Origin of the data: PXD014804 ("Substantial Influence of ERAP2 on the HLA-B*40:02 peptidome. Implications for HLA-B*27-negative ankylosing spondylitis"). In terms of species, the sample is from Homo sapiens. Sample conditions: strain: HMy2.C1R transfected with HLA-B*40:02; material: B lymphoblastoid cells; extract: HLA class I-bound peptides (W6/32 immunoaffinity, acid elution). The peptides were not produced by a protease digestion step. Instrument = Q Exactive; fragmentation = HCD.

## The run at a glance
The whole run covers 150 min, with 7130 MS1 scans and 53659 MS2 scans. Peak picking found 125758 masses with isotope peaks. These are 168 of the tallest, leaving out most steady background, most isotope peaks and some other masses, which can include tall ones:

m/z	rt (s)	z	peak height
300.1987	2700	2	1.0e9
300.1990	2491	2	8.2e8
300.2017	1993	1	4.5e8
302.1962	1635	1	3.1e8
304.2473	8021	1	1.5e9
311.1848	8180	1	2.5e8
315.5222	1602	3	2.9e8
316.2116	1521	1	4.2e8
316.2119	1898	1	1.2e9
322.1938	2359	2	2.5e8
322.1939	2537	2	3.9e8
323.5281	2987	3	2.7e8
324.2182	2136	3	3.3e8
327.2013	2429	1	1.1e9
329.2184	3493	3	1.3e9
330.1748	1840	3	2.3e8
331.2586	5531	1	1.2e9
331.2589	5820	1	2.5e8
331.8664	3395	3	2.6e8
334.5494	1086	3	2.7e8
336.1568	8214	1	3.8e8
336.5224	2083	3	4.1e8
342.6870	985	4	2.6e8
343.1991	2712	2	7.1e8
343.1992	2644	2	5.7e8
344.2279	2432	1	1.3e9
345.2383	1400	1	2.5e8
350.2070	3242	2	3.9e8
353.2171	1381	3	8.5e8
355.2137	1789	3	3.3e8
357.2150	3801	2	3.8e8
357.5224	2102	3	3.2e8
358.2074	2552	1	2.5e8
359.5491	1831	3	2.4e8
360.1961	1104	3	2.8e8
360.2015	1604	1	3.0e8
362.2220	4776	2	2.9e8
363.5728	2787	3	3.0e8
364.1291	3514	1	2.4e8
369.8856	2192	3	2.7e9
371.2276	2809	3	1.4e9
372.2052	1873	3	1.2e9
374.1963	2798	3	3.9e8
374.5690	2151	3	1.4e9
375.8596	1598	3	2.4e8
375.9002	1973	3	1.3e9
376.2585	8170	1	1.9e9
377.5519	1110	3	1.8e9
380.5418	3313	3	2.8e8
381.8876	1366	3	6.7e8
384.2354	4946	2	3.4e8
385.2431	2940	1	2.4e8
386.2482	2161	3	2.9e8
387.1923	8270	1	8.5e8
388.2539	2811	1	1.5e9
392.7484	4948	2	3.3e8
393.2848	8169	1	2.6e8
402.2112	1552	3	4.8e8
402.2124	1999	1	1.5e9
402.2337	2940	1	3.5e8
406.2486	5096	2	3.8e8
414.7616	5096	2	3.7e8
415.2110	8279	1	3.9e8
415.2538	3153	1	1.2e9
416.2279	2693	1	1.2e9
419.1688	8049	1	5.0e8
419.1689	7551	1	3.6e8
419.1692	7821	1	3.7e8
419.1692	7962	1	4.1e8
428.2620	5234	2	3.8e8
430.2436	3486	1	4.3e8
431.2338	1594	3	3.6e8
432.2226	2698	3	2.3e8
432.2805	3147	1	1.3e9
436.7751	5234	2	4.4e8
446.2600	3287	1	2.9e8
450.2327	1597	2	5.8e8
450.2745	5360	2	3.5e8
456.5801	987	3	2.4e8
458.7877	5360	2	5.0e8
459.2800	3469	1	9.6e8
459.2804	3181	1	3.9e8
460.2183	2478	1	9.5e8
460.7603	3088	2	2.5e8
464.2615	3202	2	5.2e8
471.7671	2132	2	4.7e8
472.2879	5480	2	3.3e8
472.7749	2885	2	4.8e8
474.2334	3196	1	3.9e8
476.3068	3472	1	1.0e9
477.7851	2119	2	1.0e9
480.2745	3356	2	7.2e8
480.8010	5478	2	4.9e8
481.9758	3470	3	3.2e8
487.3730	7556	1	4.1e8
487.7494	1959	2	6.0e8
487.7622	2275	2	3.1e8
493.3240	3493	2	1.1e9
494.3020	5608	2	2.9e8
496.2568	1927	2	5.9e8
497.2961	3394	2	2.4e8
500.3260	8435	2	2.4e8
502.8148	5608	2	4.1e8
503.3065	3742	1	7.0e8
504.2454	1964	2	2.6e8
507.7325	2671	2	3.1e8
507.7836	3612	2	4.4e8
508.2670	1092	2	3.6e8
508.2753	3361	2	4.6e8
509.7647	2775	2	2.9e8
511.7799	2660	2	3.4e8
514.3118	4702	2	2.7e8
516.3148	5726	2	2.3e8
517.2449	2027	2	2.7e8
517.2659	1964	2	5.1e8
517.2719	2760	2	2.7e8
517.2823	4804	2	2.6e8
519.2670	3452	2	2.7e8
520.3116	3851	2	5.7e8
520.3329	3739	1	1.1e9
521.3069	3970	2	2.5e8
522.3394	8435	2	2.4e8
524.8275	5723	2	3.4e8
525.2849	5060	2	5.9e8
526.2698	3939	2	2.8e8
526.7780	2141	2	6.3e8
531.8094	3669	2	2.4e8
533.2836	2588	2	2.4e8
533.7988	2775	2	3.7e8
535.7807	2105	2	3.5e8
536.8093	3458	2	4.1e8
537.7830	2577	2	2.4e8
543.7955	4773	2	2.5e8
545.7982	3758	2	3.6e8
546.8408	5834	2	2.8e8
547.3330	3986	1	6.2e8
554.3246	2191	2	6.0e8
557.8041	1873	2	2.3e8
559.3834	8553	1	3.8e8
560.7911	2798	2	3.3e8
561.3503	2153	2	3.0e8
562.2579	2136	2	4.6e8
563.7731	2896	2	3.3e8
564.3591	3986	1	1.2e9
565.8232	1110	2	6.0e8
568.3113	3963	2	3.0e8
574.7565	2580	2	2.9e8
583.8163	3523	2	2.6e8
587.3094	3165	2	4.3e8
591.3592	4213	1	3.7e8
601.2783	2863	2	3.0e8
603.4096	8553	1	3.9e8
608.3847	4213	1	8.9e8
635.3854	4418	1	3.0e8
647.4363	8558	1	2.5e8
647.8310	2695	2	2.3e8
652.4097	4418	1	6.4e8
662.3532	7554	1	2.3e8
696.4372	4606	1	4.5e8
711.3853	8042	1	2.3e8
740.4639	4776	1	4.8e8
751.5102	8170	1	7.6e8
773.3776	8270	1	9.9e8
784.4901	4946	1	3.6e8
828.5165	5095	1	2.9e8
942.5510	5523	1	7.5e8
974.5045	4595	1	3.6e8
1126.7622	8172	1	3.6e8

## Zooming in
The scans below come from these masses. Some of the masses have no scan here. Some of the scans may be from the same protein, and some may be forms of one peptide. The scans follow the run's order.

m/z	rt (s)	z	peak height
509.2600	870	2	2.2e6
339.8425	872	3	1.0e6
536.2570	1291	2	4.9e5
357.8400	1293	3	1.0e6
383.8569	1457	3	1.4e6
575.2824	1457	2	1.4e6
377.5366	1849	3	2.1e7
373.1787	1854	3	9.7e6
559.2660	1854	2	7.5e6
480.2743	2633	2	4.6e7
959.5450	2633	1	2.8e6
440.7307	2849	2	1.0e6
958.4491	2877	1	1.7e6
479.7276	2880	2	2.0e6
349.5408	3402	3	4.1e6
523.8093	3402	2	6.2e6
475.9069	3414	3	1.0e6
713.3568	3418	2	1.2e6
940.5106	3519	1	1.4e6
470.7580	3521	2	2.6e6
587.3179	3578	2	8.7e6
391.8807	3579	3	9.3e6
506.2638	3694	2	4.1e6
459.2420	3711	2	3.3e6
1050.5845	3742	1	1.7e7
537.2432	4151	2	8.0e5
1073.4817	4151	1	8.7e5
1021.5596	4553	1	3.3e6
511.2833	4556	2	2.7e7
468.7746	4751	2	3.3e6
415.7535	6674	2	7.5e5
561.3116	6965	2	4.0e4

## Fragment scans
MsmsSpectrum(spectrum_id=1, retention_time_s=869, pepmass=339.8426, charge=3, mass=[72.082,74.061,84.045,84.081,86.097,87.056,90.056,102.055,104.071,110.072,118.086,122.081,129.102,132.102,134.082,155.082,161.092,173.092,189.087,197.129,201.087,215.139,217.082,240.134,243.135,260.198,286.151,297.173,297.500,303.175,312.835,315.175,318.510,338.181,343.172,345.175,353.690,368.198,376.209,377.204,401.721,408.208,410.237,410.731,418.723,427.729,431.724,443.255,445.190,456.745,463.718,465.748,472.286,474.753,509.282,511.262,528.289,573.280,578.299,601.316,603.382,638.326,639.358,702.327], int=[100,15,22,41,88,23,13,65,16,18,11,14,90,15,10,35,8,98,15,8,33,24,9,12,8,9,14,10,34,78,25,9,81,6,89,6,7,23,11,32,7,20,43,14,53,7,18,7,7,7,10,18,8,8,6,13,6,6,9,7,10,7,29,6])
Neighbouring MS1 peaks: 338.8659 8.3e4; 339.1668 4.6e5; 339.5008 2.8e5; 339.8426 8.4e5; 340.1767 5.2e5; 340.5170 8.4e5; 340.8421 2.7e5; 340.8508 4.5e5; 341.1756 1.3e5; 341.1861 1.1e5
Interpreted peaks: [(72.08, "immonium V"), (84.05, "immonium E-H2O"), (84.08, "immonium K-NH3"), (87.06, "immonium N"), (102.06, "immonium E"), (118.09, "y1"), (286.15, "b2"), (315.18, "a3"), (318.51, "prec-CH4SO^3"), (338.18, "y6^2"), (343.17, "b3"), (368.20, "b7-H2O^2"), (377.20, "b7^2"), (511.26, "b5"), (578.30, "y5"), (639.36, "b6")]
Putative IDs:
1. REGPAKNM[Oxidation]V: high, 99%

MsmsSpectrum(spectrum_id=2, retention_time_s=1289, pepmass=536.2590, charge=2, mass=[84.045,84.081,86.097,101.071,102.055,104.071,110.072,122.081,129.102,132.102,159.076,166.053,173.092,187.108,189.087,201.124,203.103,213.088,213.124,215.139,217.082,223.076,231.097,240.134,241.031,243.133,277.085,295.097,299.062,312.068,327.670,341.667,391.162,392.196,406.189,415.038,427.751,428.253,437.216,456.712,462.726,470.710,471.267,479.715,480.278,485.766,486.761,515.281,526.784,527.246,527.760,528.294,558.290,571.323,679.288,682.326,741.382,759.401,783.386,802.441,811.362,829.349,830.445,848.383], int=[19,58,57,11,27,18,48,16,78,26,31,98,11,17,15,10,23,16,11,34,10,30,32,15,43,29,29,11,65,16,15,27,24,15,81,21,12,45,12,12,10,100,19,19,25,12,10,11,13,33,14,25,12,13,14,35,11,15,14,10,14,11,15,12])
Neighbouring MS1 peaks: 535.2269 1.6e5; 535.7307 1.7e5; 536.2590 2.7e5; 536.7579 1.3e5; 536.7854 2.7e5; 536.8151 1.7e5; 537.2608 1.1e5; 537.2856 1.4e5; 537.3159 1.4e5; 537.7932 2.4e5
Interpreted peaks: [(84.05, "immonium E-H2O"), (86.10, "immonium L/I"), (102.06, "immonium E"), (110.07, "immonium H"), (132.10, "y1"), (203.10, "a2"), (213.09, "b2-H2O"), (231.10, "b2"), (243.13, "y2-H2O"), (341.67, "b6^2"), (406.19, "b7^2"), (470.71, "b8^2"), (527.25, "y4"), (682.33, "b6"), (811.36, "b7")]
Putative IDs:
1. TERGTHEEL: high, 99%

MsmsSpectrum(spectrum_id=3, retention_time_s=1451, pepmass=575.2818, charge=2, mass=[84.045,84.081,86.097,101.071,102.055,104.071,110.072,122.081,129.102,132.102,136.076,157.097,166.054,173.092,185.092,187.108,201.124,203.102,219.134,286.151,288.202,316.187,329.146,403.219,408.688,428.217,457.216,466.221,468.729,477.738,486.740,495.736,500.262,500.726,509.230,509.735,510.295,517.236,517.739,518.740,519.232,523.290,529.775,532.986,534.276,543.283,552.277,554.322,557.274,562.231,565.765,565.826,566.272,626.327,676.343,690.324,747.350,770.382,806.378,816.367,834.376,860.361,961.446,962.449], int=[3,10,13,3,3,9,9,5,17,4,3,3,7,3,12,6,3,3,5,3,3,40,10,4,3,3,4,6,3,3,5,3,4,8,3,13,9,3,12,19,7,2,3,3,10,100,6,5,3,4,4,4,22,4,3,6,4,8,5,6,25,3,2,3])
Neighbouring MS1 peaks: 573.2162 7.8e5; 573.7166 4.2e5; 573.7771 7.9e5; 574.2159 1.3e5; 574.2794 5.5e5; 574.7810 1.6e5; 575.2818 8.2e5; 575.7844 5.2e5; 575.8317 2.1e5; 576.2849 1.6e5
Interpreted peaks: [(84.05, "immonium E-H2O"), (84.08, "immonium K-NH3"), (86.10, "immonium L/I"), (102.06, "immonium E"), (132.10, "y1"), (201.12, "y2-H2O"), (219.13, "y2"), (286.15, "b2"), (316.19, "y3"), (329.15, "internal-GSPS"), (403.22, "y4"), (408.69, "b7-H2O^2"), (457.22, "b8-H2O^2"), (466.22, "b8^2"), (500.73, "b9-H2O^2"), (509.74, "b9^2"), (543.28, "prec-CH4SO^2"), (562.23, "b4"), (566.27, "prec-H2O^2"), (626.33, "b5-CH4SO"), (690.32, "b5"), (747.35, "b6"), (770.38, "b7-CH4SO"), (806.38, "a7"), (816.37, "b7-H2O"), (834.38, "b7")]
Putative IDs:
1. REM[Oxidation]EKGSPSL: high, 99%

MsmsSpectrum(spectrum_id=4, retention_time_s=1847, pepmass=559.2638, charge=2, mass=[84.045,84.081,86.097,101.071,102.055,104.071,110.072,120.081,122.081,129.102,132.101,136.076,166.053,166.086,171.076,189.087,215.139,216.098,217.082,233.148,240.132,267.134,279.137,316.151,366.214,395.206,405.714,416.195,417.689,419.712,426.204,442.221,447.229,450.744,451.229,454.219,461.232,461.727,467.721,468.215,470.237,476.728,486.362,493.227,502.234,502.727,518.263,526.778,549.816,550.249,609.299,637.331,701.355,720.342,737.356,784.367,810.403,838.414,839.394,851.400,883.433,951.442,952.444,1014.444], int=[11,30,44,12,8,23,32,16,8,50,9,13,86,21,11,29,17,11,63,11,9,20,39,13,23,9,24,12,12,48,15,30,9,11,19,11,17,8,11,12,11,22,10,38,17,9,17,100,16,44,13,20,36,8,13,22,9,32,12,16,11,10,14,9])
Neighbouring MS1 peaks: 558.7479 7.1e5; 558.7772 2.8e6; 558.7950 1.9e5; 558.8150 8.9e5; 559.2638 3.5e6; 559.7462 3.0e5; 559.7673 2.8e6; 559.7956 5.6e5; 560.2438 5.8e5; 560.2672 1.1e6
Interpreted peaks: [(84.05, "immonium E-H2O"), (84.08, "immonium K-NH3"), (101.07, "immonium Q"), (102.06, "immonium E"), (110.07, "immonium H"), (120.08, "immonium F"), (166.09, "y1"), (240.13, "b2-H2O"), (267.13, "y2"), (395.21, "b3"), (417.69, "b7-NH3^2"), (426.20, "b7^2"), (467.72, "b8-H2O^2"), (468.22, "b8-NH3^2"), (476.73, "b8^2"), (609.30, "b5"), (737.36, "b6"), (851.40, "b7"), (952.44, "b8")]
Putative IDs:
1. KEHDVQNTF: fairly high, 90%

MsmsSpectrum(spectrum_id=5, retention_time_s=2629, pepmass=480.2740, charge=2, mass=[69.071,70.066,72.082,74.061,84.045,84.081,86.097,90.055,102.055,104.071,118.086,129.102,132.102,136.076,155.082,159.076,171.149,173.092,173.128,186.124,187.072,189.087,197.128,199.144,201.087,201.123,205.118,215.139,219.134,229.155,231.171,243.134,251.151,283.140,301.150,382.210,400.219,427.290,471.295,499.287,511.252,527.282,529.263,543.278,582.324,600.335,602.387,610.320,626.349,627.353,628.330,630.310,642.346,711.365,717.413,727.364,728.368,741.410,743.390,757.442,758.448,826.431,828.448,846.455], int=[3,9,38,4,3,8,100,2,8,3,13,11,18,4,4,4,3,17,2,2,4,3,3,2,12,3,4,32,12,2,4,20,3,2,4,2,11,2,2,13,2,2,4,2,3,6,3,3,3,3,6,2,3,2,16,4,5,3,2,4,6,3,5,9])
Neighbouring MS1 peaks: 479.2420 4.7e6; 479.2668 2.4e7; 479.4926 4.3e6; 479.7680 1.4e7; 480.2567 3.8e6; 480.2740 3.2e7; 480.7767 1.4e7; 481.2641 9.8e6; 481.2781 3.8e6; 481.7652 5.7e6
Interpreted peaks: [(72.08, "immonium V"), (74.06, "immonium T"), (84.05, "immonium E-H2O"), (84.08, "immonium K-NH3"), (86.10, "immonium L/I"), (102.06, "immonium E"), (118.09, "y1"), (171.15, "internal-VV-CO"), (186.12, "internal-GK"), (199.14, "internal-VV"), (201.12, "y2-H2O"), (215.14, "a2"), (219.13, "y2"), (243.13, "b2"), (301.15, "internal-DGK"), (400.22, "internal-DGKV"), (543.28, "b5"), (602.39, "y6"), (642.35, "b6"), (717.41, "y7"), (741.41, "b7"), (828.45, "y8-H2O"), (846.46, "y8")]
Putative IDs:
1. IEDGKVVTV: high, 99%

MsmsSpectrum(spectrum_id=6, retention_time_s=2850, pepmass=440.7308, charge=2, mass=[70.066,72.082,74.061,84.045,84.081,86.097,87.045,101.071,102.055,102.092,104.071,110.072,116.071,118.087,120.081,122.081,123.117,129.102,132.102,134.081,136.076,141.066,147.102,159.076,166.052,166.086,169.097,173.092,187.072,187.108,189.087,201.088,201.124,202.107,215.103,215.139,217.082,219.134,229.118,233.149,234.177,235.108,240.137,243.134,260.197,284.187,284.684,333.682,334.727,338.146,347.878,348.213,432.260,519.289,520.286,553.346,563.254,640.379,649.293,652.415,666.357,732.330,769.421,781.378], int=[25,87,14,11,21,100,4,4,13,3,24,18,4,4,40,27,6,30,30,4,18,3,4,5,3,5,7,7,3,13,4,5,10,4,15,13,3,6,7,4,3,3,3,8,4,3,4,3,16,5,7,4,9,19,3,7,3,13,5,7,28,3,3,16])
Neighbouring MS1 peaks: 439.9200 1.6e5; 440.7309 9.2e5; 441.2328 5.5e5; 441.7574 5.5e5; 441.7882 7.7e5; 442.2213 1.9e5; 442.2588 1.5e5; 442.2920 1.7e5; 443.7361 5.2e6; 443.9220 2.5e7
Interpreted peaks: [(72.08, "immonium V"), (74.06, "immonium T"), (118.09, "y1"), (120.08, "immonium F"), (187.11, "a2"), (201.12, "y2-H2O"), (215.10, "b2"), (219.13, "y2"), (333.68, "y6^2"), (432.26, "y4"), (519.29, "y5"), (666.36, "y6"), (781.38, "y7")]
Putative IDs:
1. VDFSGRTV: high, 99%

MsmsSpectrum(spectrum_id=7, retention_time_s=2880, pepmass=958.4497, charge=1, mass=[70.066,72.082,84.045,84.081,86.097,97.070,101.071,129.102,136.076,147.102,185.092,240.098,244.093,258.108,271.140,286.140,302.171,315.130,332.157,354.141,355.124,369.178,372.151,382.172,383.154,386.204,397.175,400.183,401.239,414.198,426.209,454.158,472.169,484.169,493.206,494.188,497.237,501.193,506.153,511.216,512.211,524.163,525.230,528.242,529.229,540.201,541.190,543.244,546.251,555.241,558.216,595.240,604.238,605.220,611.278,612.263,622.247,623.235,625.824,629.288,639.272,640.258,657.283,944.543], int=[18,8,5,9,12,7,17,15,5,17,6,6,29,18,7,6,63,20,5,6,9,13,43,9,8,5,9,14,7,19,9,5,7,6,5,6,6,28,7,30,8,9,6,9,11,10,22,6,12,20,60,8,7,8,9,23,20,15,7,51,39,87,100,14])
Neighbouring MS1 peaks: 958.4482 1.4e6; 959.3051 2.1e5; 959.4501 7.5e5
Interpreted peaks: [(70.07, "immonium P"), (72.08, "immonium V"), (84.05, "immonium E-H2O"), (101.07, "immonium Q"), (185.09, "internal-PS"), (240.10, "internal-EQ-H2O"), (244.09, "b2"), (258.11, "internal-EQ"), (286.14, "internal-EGV"), (302.17, "y3"), (315.13, "internal-QEG"), (372.15, "b3"), (401.24, "y4"), (414.20, "internal-QEGV"), (484.17, "b4-NH3"), (501.19, "b4"), (540.20, "b5-H2O"), (541.19, "b5-NH3"), (558.22, "b5"), (629.29, "a6"), (639.27, "b6-H2O"), (640.26, "b6-NH3"), (657.28, "b6")]
Putative IDs:
1. NEQEGVPSV: high, 99%

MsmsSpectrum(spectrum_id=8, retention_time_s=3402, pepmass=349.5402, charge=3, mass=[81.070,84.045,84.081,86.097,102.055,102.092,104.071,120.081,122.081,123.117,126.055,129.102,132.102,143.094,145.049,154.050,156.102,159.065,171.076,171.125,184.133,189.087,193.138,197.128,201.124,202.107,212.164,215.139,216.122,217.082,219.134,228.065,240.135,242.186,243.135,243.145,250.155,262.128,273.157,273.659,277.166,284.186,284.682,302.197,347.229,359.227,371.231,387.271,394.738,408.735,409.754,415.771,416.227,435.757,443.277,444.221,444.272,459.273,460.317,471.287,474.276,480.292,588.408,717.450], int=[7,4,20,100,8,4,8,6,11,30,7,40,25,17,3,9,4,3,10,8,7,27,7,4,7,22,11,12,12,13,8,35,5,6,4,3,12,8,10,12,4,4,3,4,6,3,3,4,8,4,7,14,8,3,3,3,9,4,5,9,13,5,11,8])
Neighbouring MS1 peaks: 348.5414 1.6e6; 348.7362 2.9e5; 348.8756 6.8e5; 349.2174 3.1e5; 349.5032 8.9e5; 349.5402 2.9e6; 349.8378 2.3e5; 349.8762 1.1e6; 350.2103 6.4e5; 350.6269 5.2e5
Interpreted peaks: [(84.05, "immonium E-H2O"), (84.08, "immonium K-NH3"), (86.10, "immonium L/I"), (102.06, "immonium E"), (132.10, "y1"), (189.09, "a2"), (201.12, "y2-H2O"), (217.08, "b2"), (219.13, "y2"), (347.23, "y3"), (359.23, "y6^2"), (371.23, "internal-LEK"), (415.77, "y7^2"), (460.32, "y4"), (471.29, "y8-H2O^2"), (480.29, "y8^2"), (588.41, "y5"), (717.45, "y6")]
Putative IDs:
1. SELEKLKSL: high, 98%

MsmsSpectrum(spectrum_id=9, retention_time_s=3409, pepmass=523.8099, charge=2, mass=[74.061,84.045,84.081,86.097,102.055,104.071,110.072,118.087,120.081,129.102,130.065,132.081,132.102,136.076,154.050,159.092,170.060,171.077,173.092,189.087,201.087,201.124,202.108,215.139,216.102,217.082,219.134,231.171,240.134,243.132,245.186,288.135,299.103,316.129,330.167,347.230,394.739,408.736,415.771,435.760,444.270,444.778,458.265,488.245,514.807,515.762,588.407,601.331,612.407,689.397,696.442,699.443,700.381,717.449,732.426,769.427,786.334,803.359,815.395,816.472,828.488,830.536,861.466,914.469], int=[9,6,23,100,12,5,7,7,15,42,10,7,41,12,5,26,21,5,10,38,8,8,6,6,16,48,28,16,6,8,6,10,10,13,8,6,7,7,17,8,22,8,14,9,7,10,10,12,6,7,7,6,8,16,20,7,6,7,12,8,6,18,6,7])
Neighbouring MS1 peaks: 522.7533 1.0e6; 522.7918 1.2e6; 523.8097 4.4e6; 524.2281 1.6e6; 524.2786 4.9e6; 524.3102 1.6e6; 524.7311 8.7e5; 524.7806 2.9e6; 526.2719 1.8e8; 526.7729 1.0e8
The same neutral mass as scan 8, in a different charge state and at about the same time. The peaks in common include that scan's b2, y1, y2, y3, y5, y6 and y7^2.
Interpreted peaks: [(84.05, "immonium E-H2O"), (84.08, "immonium K-NH3"), (86.10, "immonium L/I"), (102.06, "immonium E"), (132.10, "y1"), (189.09, "a2"), (201.12, "y2-H2O"), (215.14, "internal-EL-CO"), (217.08, "b2"), (219.13, "y2"), (243.13, "internal-EL"), (330.17, "b3"), (347.23, "y3"), (415.77, "y7^2"), (458.27, "b8^2"), (514.81, "prec-H2O^2"), (588.41, "y5"), (699.44, "y6-H2O"), (717.45, "y6"), (828.49, "b7"), (830.54, "y7")]
Putative IDs:
1. SELEKLKSL: high, 99%

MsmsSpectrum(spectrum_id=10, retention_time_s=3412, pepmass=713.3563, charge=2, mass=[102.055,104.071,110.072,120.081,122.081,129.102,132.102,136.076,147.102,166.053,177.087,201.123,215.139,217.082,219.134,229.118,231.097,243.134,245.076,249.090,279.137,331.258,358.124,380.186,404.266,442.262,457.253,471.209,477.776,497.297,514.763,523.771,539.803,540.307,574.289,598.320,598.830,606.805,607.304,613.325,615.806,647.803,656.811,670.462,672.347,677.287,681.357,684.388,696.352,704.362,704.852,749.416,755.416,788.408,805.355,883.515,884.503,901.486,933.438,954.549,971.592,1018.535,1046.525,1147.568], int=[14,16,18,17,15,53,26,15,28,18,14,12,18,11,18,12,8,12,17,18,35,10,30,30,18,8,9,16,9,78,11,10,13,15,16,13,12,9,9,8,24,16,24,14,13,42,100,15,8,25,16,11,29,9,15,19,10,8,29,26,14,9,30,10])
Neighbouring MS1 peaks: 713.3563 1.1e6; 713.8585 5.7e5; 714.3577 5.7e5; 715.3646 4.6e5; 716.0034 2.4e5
Interpreted peaks: [(102.06, "immonium E"), (120.08, "immonium F"), (132.10, "y1"), (215.14, "y2-CH4SO"), (279.14, "y2"), (380.19, "y3"), (514.76, "b8-H2O^2"), (523.77, "b8^2"), (574.29, "b9^2"), (647.80, "b10^2"), (677.29, "b5"), (681.36, "prec-CH4SO^2"), (704.36, "prec-H2O^2"), (704.85, "prec-NH3^2"), (749.42, "y6"), (805.36, "b6"), (933.44, "b7"), (1018.54, "a8"), (1046.53, "b8"), (1147.57, "b9")]
Putative IDs:
1. REFEDQKLTM[Oxidation]L: high, 99%

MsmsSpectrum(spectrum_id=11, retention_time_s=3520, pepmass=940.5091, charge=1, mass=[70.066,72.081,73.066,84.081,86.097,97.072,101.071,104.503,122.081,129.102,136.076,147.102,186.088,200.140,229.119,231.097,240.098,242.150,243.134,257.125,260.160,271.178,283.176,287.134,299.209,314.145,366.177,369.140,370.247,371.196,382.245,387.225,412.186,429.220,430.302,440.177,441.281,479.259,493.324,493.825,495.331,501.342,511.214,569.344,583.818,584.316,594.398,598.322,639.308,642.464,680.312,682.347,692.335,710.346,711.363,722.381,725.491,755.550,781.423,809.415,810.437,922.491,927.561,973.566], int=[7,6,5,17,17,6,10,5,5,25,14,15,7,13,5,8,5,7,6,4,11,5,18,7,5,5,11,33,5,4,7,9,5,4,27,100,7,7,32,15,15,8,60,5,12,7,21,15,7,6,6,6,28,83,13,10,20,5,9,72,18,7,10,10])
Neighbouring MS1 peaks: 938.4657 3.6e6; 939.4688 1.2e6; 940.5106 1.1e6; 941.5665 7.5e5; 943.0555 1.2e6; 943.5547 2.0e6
Interpreted peaks: [(72.08, "immonium V"), (84.08, "immonium K-NH3"), (86.10, "immonium L/I"), (101.07, "immonium Q"), (200.14, "internal-AK"), (271.18, "internal-AAK"), (299.21, "internal-KAV"), (369.14, "b3"), (370.25, "internal-AKAV"), (412.19, "a4"), (430.30, "y4"), (440.18, "b4"), (501.34, "y5"), (511.21, "b5"), (639.31, "b6"), (682.35, "a7"), (692.34, "b7-H2O"), (710.35, "b7"), (781.42, "a8"), (809.42, "b8"), (922.49, "prec-H2O")]
Putative IDs:
1. [Gln->pyro-Glu]-QEQAAKAVL: high, 99%

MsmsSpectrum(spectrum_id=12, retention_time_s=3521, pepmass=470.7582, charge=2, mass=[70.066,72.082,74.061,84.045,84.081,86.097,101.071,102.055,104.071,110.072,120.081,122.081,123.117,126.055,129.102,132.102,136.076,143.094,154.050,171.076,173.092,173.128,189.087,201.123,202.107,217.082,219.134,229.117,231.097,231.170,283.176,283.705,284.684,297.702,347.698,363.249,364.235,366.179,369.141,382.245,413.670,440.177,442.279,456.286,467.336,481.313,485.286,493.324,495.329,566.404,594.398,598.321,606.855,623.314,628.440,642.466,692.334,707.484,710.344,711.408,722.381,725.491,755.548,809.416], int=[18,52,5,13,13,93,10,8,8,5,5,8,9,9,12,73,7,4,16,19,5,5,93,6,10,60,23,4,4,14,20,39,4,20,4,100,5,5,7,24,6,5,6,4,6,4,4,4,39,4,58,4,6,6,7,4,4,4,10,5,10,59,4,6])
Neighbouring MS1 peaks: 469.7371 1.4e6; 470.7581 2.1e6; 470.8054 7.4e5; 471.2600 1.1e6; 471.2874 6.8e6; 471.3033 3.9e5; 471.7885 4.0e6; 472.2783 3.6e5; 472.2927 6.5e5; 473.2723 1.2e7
The same neutral mass as scan 11, at another charge and at about the same time. Recurring here: that scan's b3, b4, b7 and b8.
Interpreted peaks: [(72.08, "immonium V"), (84.05, "a1"), (84.08, "immonium K-NH3"), (86.10, "immonium L/I"), (101.07, "immonium Q"), (102.06, "immonium E"), (132.10, "y1"), (231.17, "y2"), (369.14, "b3"), (440.18, "b4"), (692.33, "b7-H2O"), (710.34, "b7"), (809.42, "b8")]
Putative IDs:
1. [Gln->pyro-Glu]-QEQAAKAVL: low, 55%
2. VEHISGVSL: very low, 25%
3. something else: very low, 20%

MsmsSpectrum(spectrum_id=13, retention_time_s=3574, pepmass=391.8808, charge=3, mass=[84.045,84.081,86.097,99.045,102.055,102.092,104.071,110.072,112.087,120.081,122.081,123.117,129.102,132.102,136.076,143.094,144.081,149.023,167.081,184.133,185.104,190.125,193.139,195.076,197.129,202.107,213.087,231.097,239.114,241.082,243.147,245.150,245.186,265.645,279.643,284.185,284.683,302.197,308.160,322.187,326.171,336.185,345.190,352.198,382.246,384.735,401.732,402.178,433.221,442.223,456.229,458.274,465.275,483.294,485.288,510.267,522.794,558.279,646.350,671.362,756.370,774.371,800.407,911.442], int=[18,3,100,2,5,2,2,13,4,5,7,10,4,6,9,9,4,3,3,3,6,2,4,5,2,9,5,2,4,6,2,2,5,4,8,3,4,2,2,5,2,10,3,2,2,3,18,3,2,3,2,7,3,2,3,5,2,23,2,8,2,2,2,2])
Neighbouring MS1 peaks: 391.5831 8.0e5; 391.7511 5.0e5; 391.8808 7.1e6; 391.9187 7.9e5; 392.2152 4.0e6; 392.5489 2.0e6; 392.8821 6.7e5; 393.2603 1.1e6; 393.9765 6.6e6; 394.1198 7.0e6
Interpreted peaks: [(84.05, "immonium E-H2O"), (86.10, "immonium L/I"), (102.06, "a1"), (110.07, "immonium H"), (112.09, "immonium R-NH3"), (132.10, "y1"), (136.08, "immonium Y"), (231.10, "a2"), (239.11, "internal-TH"), (241.08, "b2-H2O"), (245.19, "y2"), (352.20, "internal-THI"), (382.25, "y3"), (401.73, "y6^2"), (402.18, "internal-YTH"), (458.27, "y7^2"), (483.29, "y4"), (510.27, "b4-H2O"), (522.79, "y8^2"), (558.28, "internal-RYTH"), (646.35, "y5"), (774.37, "b6-H2O"), (911.44, "b7-H2O")]
Putative IDs:
1. EEIRYTHIL: high, 99%

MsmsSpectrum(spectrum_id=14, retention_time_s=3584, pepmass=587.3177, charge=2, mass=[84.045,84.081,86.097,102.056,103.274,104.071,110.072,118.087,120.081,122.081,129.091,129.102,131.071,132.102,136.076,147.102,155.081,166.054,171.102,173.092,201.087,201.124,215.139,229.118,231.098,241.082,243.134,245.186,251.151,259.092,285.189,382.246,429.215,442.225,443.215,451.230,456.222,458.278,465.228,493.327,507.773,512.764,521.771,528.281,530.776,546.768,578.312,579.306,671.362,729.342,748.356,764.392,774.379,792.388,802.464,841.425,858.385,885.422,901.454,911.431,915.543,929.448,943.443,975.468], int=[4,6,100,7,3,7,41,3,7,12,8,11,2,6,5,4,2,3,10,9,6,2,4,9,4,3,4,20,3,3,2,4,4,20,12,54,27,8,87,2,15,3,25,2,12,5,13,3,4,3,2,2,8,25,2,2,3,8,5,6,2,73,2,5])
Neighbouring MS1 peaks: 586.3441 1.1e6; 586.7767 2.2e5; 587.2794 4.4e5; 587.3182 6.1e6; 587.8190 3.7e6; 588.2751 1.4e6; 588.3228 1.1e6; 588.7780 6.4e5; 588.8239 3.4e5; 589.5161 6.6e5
The same neutral mass as scan 13, at another charge and at about the same time. Shared peaks include scan 13's y1, y2, y3 and y7^2.
Interpreted peaks: [(84.05, "immonium E-H2O"), (86.10, "immonium L/I"), (102.06, "a1"), (110.07, "immonium H"), (132.10, "y1"), (136.08, "immonium Y"), (215.14, "internal-EI-CO"), (231.10, "a2"), (241.08, "b2-H2O"), (243.13, "internal-EI"), (245.19, "y2"), (251.15, "internal-HI"), (259.09, "b2"), (382.25, "y3"), (456.22, "b7-H2O^2"), (458.28, "y7^2"), (465.23, "b7^2"), (512.76, "b8-H2O^2"), (521.77, "b8^2"), (528.28, "b4"), (578.31, "prec-H2O^2"), (764.39, "a6"), (774.38, "b6-H2O"), (792.39, "b6"), (802.46, "y6"), (901.45, "a7"), (911.43, "b7-H2O"), (915.54, "y7"), (929.45, "b7")]
Putative IDs:
1. EEIRYTHIL: high, 99%

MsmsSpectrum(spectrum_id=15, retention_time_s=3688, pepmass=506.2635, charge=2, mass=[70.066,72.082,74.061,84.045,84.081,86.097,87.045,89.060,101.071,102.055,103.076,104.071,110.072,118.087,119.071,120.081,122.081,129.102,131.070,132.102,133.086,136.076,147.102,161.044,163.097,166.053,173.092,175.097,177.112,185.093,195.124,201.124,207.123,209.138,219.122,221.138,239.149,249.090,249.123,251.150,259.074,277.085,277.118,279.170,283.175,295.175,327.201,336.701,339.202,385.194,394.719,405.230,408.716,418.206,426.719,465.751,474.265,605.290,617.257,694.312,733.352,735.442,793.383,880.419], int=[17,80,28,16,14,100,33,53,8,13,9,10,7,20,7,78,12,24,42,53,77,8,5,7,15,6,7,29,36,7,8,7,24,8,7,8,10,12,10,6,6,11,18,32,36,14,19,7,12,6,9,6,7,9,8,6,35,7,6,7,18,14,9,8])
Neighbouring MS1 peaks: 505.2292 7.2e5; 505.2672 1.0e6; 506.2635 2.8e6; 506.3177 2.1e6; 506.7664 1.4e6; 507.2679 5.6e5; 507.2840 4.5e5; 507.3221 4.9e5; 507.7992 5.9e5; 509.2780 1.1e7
Interpreted peaks: [(72.08, "immonium V"), (74.06, "immonium T"), (84.05, "immonium E-H2O"), (84.08, "immonium K-NH3"), (86.10, "immonium L/I"), (101.07, "immonium Q"), (102.06, "immonium E"), (120.08, "immonium F"), (132.10, "y1"), (249.09, "a2"), (259.07, "b2-H2O"), (277.09, "b2"), (279.17, "y2"), (474.27, "prec-CH4SO^2"), (605.29, "b5"), (733.35, "b6"), (735.44, "y6"), (880.42, "b7")]
Putative IDs:
1. M[Oxidation]ETKVQFL: high, 99%

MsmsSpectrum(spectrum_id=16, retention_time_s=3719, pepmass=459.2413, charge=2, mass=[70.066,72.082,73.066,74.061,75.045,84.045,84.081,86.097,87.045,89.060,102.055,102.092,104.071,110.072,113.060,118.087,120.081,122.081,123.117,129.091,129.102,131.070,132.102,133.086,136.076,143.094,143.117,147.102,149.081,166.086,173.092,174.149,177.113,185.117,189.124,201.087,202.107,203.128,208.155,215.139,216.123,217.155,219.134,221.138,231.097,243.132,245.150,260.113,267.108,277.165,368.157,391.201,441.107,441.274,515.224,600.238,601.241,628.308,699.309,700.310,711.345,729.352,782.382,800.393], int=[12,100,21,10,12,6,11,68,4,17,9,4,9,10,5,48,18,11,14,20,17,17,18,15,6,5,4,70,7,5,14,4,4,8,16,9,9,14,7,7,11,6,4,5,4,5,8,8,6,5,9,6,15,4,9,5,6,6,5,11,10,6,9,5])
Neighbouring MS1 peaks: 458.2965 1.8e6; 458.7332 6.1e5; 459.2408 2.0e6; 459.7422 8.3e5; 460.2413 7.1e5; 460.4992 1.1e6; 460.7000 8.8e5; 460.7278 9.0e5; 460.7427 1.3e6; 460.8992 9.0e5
Interpreted peaks: [(72.08, "immonium V"), (74.06, "a1"), (84.05, "immonium E-H2O"), (86.10, "immonium L/I"), (102.06, "immonium E"), (110.07, "immonium H"), (118.09, "y1"), (120.08, "immonium F"), (189.12, "y2"), (231.10, "b2"), (368.16, "b3"), (515.22, "b4"), (628.31, "b5"), (711.35, "b6-H2O"), (729.35, "b6"), (782.38, "b7-H2O"), (800.39, "b7")]
Putative IDs:
1. TEHFLTAV: high, 99%

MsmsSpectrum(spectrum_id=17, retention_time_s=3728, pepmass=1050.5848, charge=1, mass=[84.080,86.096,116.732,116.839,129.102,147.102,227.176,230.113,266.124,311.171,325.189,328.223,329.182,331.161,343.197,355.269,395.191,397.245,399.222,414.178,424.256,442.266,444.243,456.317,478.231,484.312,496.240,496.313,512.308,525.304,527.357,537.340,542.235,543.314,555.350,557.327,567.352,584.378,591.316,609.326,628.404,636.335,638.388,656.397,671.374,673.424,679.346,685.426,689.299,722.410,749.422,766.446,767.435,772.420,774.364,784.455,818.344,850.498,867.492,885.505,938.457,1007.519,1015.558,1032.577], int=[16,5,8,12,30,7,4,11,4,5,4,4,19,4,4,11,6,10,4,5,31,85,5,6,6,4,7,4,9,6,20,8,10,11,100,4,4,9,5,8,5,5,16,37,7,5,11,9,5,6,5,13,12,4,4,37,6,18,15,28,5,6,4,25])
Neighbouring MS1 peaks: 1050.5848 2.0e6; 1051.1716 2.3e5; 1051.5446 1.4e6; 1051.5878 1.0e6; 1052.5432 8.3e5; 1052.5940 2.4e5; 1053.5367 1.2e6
Interpreted peaks: [(84.08, "immonium K-NH3"), (86.10, "immonium L/I"), (227.18, "internal-LI"), (230.11, "internal-TQ"), (325.19, "internal-ITQ-H2O"), (328.22, "internal-LIT"), (329.18, "b3"), (331.16, "internal-TQT"), (343.20, "internal-ITQ"), (355.27, "internal-KLI"), (395.19, "y3"), (424.26, "b4-H2O"), (442.27, "b4"), (444.24, "internal-ITQT"), (456.32, "internal-KLIT"), (478.23, "y4-H2O"), (484.31, "internal-EKLI"), (496.24, "y4"), (527.36, "a5"), (537.34, "b5-H2O"), (555.35, "b5"), (591.32, "y5-H2O"), (609.33, "y5"), (628.40, "a6"), (638.39, "b6-H2O"), (656.40, "b6"), (722.41, "y6"), (766.45, "b7-H2O"), (767.44, "b7-NH3"), (784.46, "b7"), (850.50, "y7"), (867.49, "b8-H2O"), (885.51, "b8"), (1032.58, "prec-H2O")]
Putative IDs:
1. AEKLITQTF: high, 99%

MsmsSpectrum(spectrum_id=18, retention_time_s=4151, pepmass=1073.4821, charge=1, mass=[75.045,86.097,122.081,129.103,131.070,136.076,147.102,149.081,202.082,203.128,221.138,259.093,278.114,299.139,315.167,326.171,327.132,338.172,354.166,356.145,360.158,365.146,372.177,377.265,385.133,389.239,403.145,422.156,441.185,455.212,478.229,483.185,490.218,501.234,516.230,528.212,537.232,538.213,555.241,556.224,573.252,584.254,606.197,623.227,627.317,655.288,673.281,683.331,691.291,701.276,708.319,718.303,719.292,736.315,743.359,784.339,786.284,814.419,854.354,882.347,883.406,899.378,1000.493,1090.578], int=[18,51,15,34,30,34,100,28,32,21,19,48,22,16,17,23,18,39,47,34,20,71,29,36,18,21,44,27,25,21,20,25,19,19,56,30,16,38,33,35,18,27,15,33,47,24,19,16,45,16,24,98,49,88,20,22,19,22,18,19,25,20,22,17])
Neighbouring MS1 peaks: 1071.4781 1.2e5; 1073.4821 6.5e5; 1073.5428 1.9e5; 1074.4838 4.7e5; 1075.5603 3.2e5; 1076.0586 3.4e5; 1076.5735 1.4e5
Interpreted peaks: [(86.10, "immonium L/I"), (136.08, "immonium Y"), (259.09, "b2"), (315.17, "internal-ISN"), (338.17, "y3"), (365.15, "internal-SNY"), (372.18, "b3"), (478.23, "internal-ISNY"), (501.23, "y4"), (528.21, "internal-SNYY"), (555.24, "b5-H2O"), (556.22, "b5-NH3"), (573.25, "b5"), (708.32, "a6"), (718.30, "b6-H2O"), (719.29, "b6-NH3"), (736.32, "b6"), (882.35, "b7-NH3"), (899.38, "b7")]
Putative IDs:
1. EEISNYYGV: high, 99%

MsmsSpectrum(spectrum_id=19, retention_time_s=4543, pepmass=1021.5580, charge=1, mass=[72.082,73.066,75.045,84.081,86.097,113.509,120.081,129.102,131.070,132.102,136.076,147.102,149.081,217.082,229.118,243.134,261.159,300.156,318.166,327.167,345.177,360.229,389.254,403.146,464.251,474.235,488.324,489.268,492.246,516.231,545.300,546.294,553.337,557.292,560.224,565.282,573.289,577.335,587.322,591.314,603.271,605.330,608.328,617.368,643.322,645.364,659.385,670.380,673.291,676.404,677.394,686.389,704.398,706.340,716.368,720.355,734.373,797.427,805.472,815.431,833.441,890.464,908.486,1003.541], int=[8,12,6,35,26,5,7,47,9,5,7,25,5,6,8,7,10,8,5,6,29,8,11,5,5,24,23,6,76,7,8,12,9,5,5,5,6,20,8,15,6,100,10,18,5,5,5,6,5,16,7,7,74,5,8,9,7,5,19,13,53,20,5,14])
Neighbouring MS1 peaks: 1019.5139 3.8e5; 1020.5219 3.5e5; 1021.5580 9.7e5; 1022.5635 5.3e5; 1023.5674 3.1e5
Interpreted peaks: [(72.08, "immonium V"), (84.08, "immonium K-NH3"), (86.10, "immonium L/I"), (120.08, "immonium F"), (132.10, "y1"), (217.08, "b2"), (229.12, "internal-VE"), (261.16, "internal-FI"), (300.16, "y3-H2O"), (318.17, "y3"), (345.18, "b3"), (360.23, "internal-FIV"), (389.25, "internal-KFI"), (464.25, "a4"), (474.24, "b4-H2O"), (488.32, "internal-KFIV"), (489.27, "internal-FIVE"), (492.25, "b4"), (577.34, "a5"), (587.32, "b5-H2O"), (605.33, "b5"), (676.40, "a6"), (677.39, "y6"), (686.39, "b6-H2O"), (704.40, "b6"), (815.43, "b7-H2O"), (833.44, "b7"), (890.46, "b8"), (1003.54, "prec-H2O")]
Putative IDs:
1. SEKFIVEGL: high, 99%

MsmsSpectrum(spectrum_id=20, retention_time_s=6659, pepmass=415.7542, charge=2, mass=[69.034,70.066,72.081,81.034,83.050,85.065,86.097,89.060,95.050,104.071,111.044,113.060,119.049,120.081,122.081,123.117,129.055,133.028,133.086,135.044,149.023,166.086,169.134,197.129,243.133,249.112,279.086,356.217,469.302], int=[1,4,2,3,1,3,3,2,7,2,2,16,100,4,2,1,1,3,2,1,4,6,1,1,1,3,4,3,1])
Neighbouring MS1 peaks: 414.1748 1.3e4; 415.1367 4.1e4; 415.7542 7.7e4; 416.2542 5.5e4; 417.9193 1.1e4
Interpreted peaks: no assignments
Putative IDs: no reliable match

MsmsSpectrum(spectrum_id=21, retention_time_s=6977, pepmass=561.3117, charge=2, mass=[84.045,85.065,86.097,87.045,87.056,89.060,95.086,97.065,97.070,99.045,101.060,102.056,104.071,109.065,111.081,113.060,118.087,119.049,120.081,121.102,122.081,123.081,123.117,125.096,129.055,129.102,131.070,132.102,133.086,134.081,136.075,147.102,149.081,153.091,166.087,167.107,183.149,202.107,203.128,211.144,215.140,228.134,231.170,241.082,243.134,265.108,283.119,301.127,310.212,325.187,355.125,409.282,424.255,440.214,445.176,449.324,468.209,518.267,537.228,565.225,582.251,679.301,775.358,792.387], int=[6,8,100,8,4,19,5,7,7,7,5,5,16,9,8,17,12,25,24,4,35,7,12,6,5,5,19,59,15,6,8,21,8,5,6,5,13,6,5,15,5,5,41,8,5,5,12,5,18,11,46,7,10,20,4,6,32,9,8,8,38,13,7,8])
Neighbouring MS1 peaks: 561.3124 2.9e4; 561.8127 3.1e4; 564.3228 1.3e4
Interpreted peaks: [(84.05, "a1"), (86.10, "immonium L/I"), (87.06, "immonium N"), (102.06, "immonium E"), (132.10, "y1"), (183.15, "internal-PL-CO"), (211.14, "internal-PL"), (228.13, "internal-NL"), (231.17, "y2"), (241.08, "b2"), (310.21, "internal-PLV"), (325.19, "internal-LNP"), (355.13, "b3"), (409.28, "internal-PLVV"), (424.26, "internal-NPLV"), (440.21, "a4"), (468.21, "b4"), (565.23, "b5-NH3"), (582.25, "b5"), (679.30, "b6"), (775.36, "b7-NH3"), (792.39, "b7")]
Putative IDs:
1. [Gln->pyro-Glu]-QENLNPLVVL: high, 99%

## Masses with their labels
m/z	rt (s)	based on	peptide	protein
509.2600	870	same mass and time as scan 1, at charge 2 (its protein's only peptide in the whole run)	REGPAKNM[Oxidation]V	CHMP5 (rests on one peptide)
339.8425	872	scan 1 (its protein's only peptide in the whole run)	REGPAKNM[Oxidation]V	CHMP5 (rests on one peptide)
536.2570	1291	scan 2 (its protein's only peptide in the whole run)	TERGTHEEL	ABCC5 (rests on one peptide)
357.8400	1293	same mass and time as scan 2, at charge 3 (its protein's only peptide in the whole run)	TERGTHEEL	ABCC5 (rests on one peptide)
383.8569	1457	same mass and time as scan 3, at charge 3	REM[Oxidation]EKGSPSL	TBC1D14
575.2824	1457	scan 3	REM[Oxidation]EKGSPSL	TBC1D14
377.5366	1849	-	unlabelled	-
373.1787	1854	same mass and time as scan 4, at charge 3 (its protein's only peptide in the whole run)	KEHDVQNTF	CBR4 (rests on one peptide)
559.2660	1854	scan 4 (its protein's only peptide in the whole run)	KEHDVQNTF	CBR4 (rests on one peptide)
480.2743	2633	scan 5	IEDGKVVTV	NUDC
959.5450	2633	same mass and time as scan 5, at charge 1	IEDGKVVTV	NUDC
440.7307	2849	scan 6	VDFSGRTV	POLR3A
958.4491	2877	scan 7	NEQEGVPSV	FAF2
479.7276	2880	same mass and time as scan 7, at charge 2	NEQEGVPSV	FAF2
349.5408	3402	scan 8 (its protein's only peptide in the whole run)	SELEKLKSL	LUZP1 (rests on one peptide)
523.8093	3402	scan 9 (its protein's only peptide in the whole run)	SELEKLKSL	LUZP1 (rests on one peptide)
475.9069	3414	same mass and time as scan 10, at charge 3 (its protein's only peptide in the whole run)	REFEDQKLTM[Oxidation]L	METTL6 (rests on one peptide)
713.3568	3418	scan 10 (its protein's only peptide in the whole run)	REFEDQKLTM[Oxidation]L	METTL6 (rests on one peptide)
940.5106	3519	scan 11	[Gln->pyro-Glu]-QEQAAKAVL	GNL3L
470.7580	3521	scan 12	[Gln->pyro-Glu]-QEQAAKAVL (uncertain)	GNL3L, if the peptide is right
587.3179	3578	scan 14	EEIRYTHIL	PUS3
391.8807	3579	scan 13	EEIRYTHIL	PUS3
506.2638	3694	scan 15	M[Oxidation]ETKVQFL	CHI3L2
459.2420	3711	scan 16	TEHFLTAV	GNL3L
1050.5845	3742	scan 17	AEKLITQTF	NUDC
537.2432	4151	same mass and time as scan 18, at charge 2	EEISNYYGV	GNL3L
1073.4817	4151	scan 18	EEISNYYGV	GNL3L
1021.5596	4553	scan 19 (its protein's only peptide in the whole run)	SEKFIVEGL	STRADA (rests on one peptide)
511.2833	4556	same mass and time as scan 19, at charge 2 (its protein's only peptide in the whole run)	SEKFIVEGL	STRADA (rests on one peptide)
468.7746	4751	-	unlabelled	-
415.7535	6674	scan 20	unlabelled	-
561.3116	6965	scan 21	[Gln->pyro-Glu]-QENLNPLVVL	POLR3A

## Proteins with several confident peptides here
- Scans 5 and 17: 2 peptides of Nuclear migration protein nudC (NUDC, Q9Y266). These scans cover residues 51-59 and 235-243 of its 331 residues.
- Scans 6 and 21: 2 peptides of DNA-directed RNA polymerase III subunit RPC1 (POLR3A, O14802). These scans cover residues 215-224 and 361-368 of its 1390 residues.
- Scans 11, 16 and 18: 3 peptides of Guanine nucleotide-binding protein-like 3-like protein (GNL3L, Q9NVN8). These scans cover residues 345-353, 359-366 and 381-389 of its 582 residues. Scan 12 may belong here too.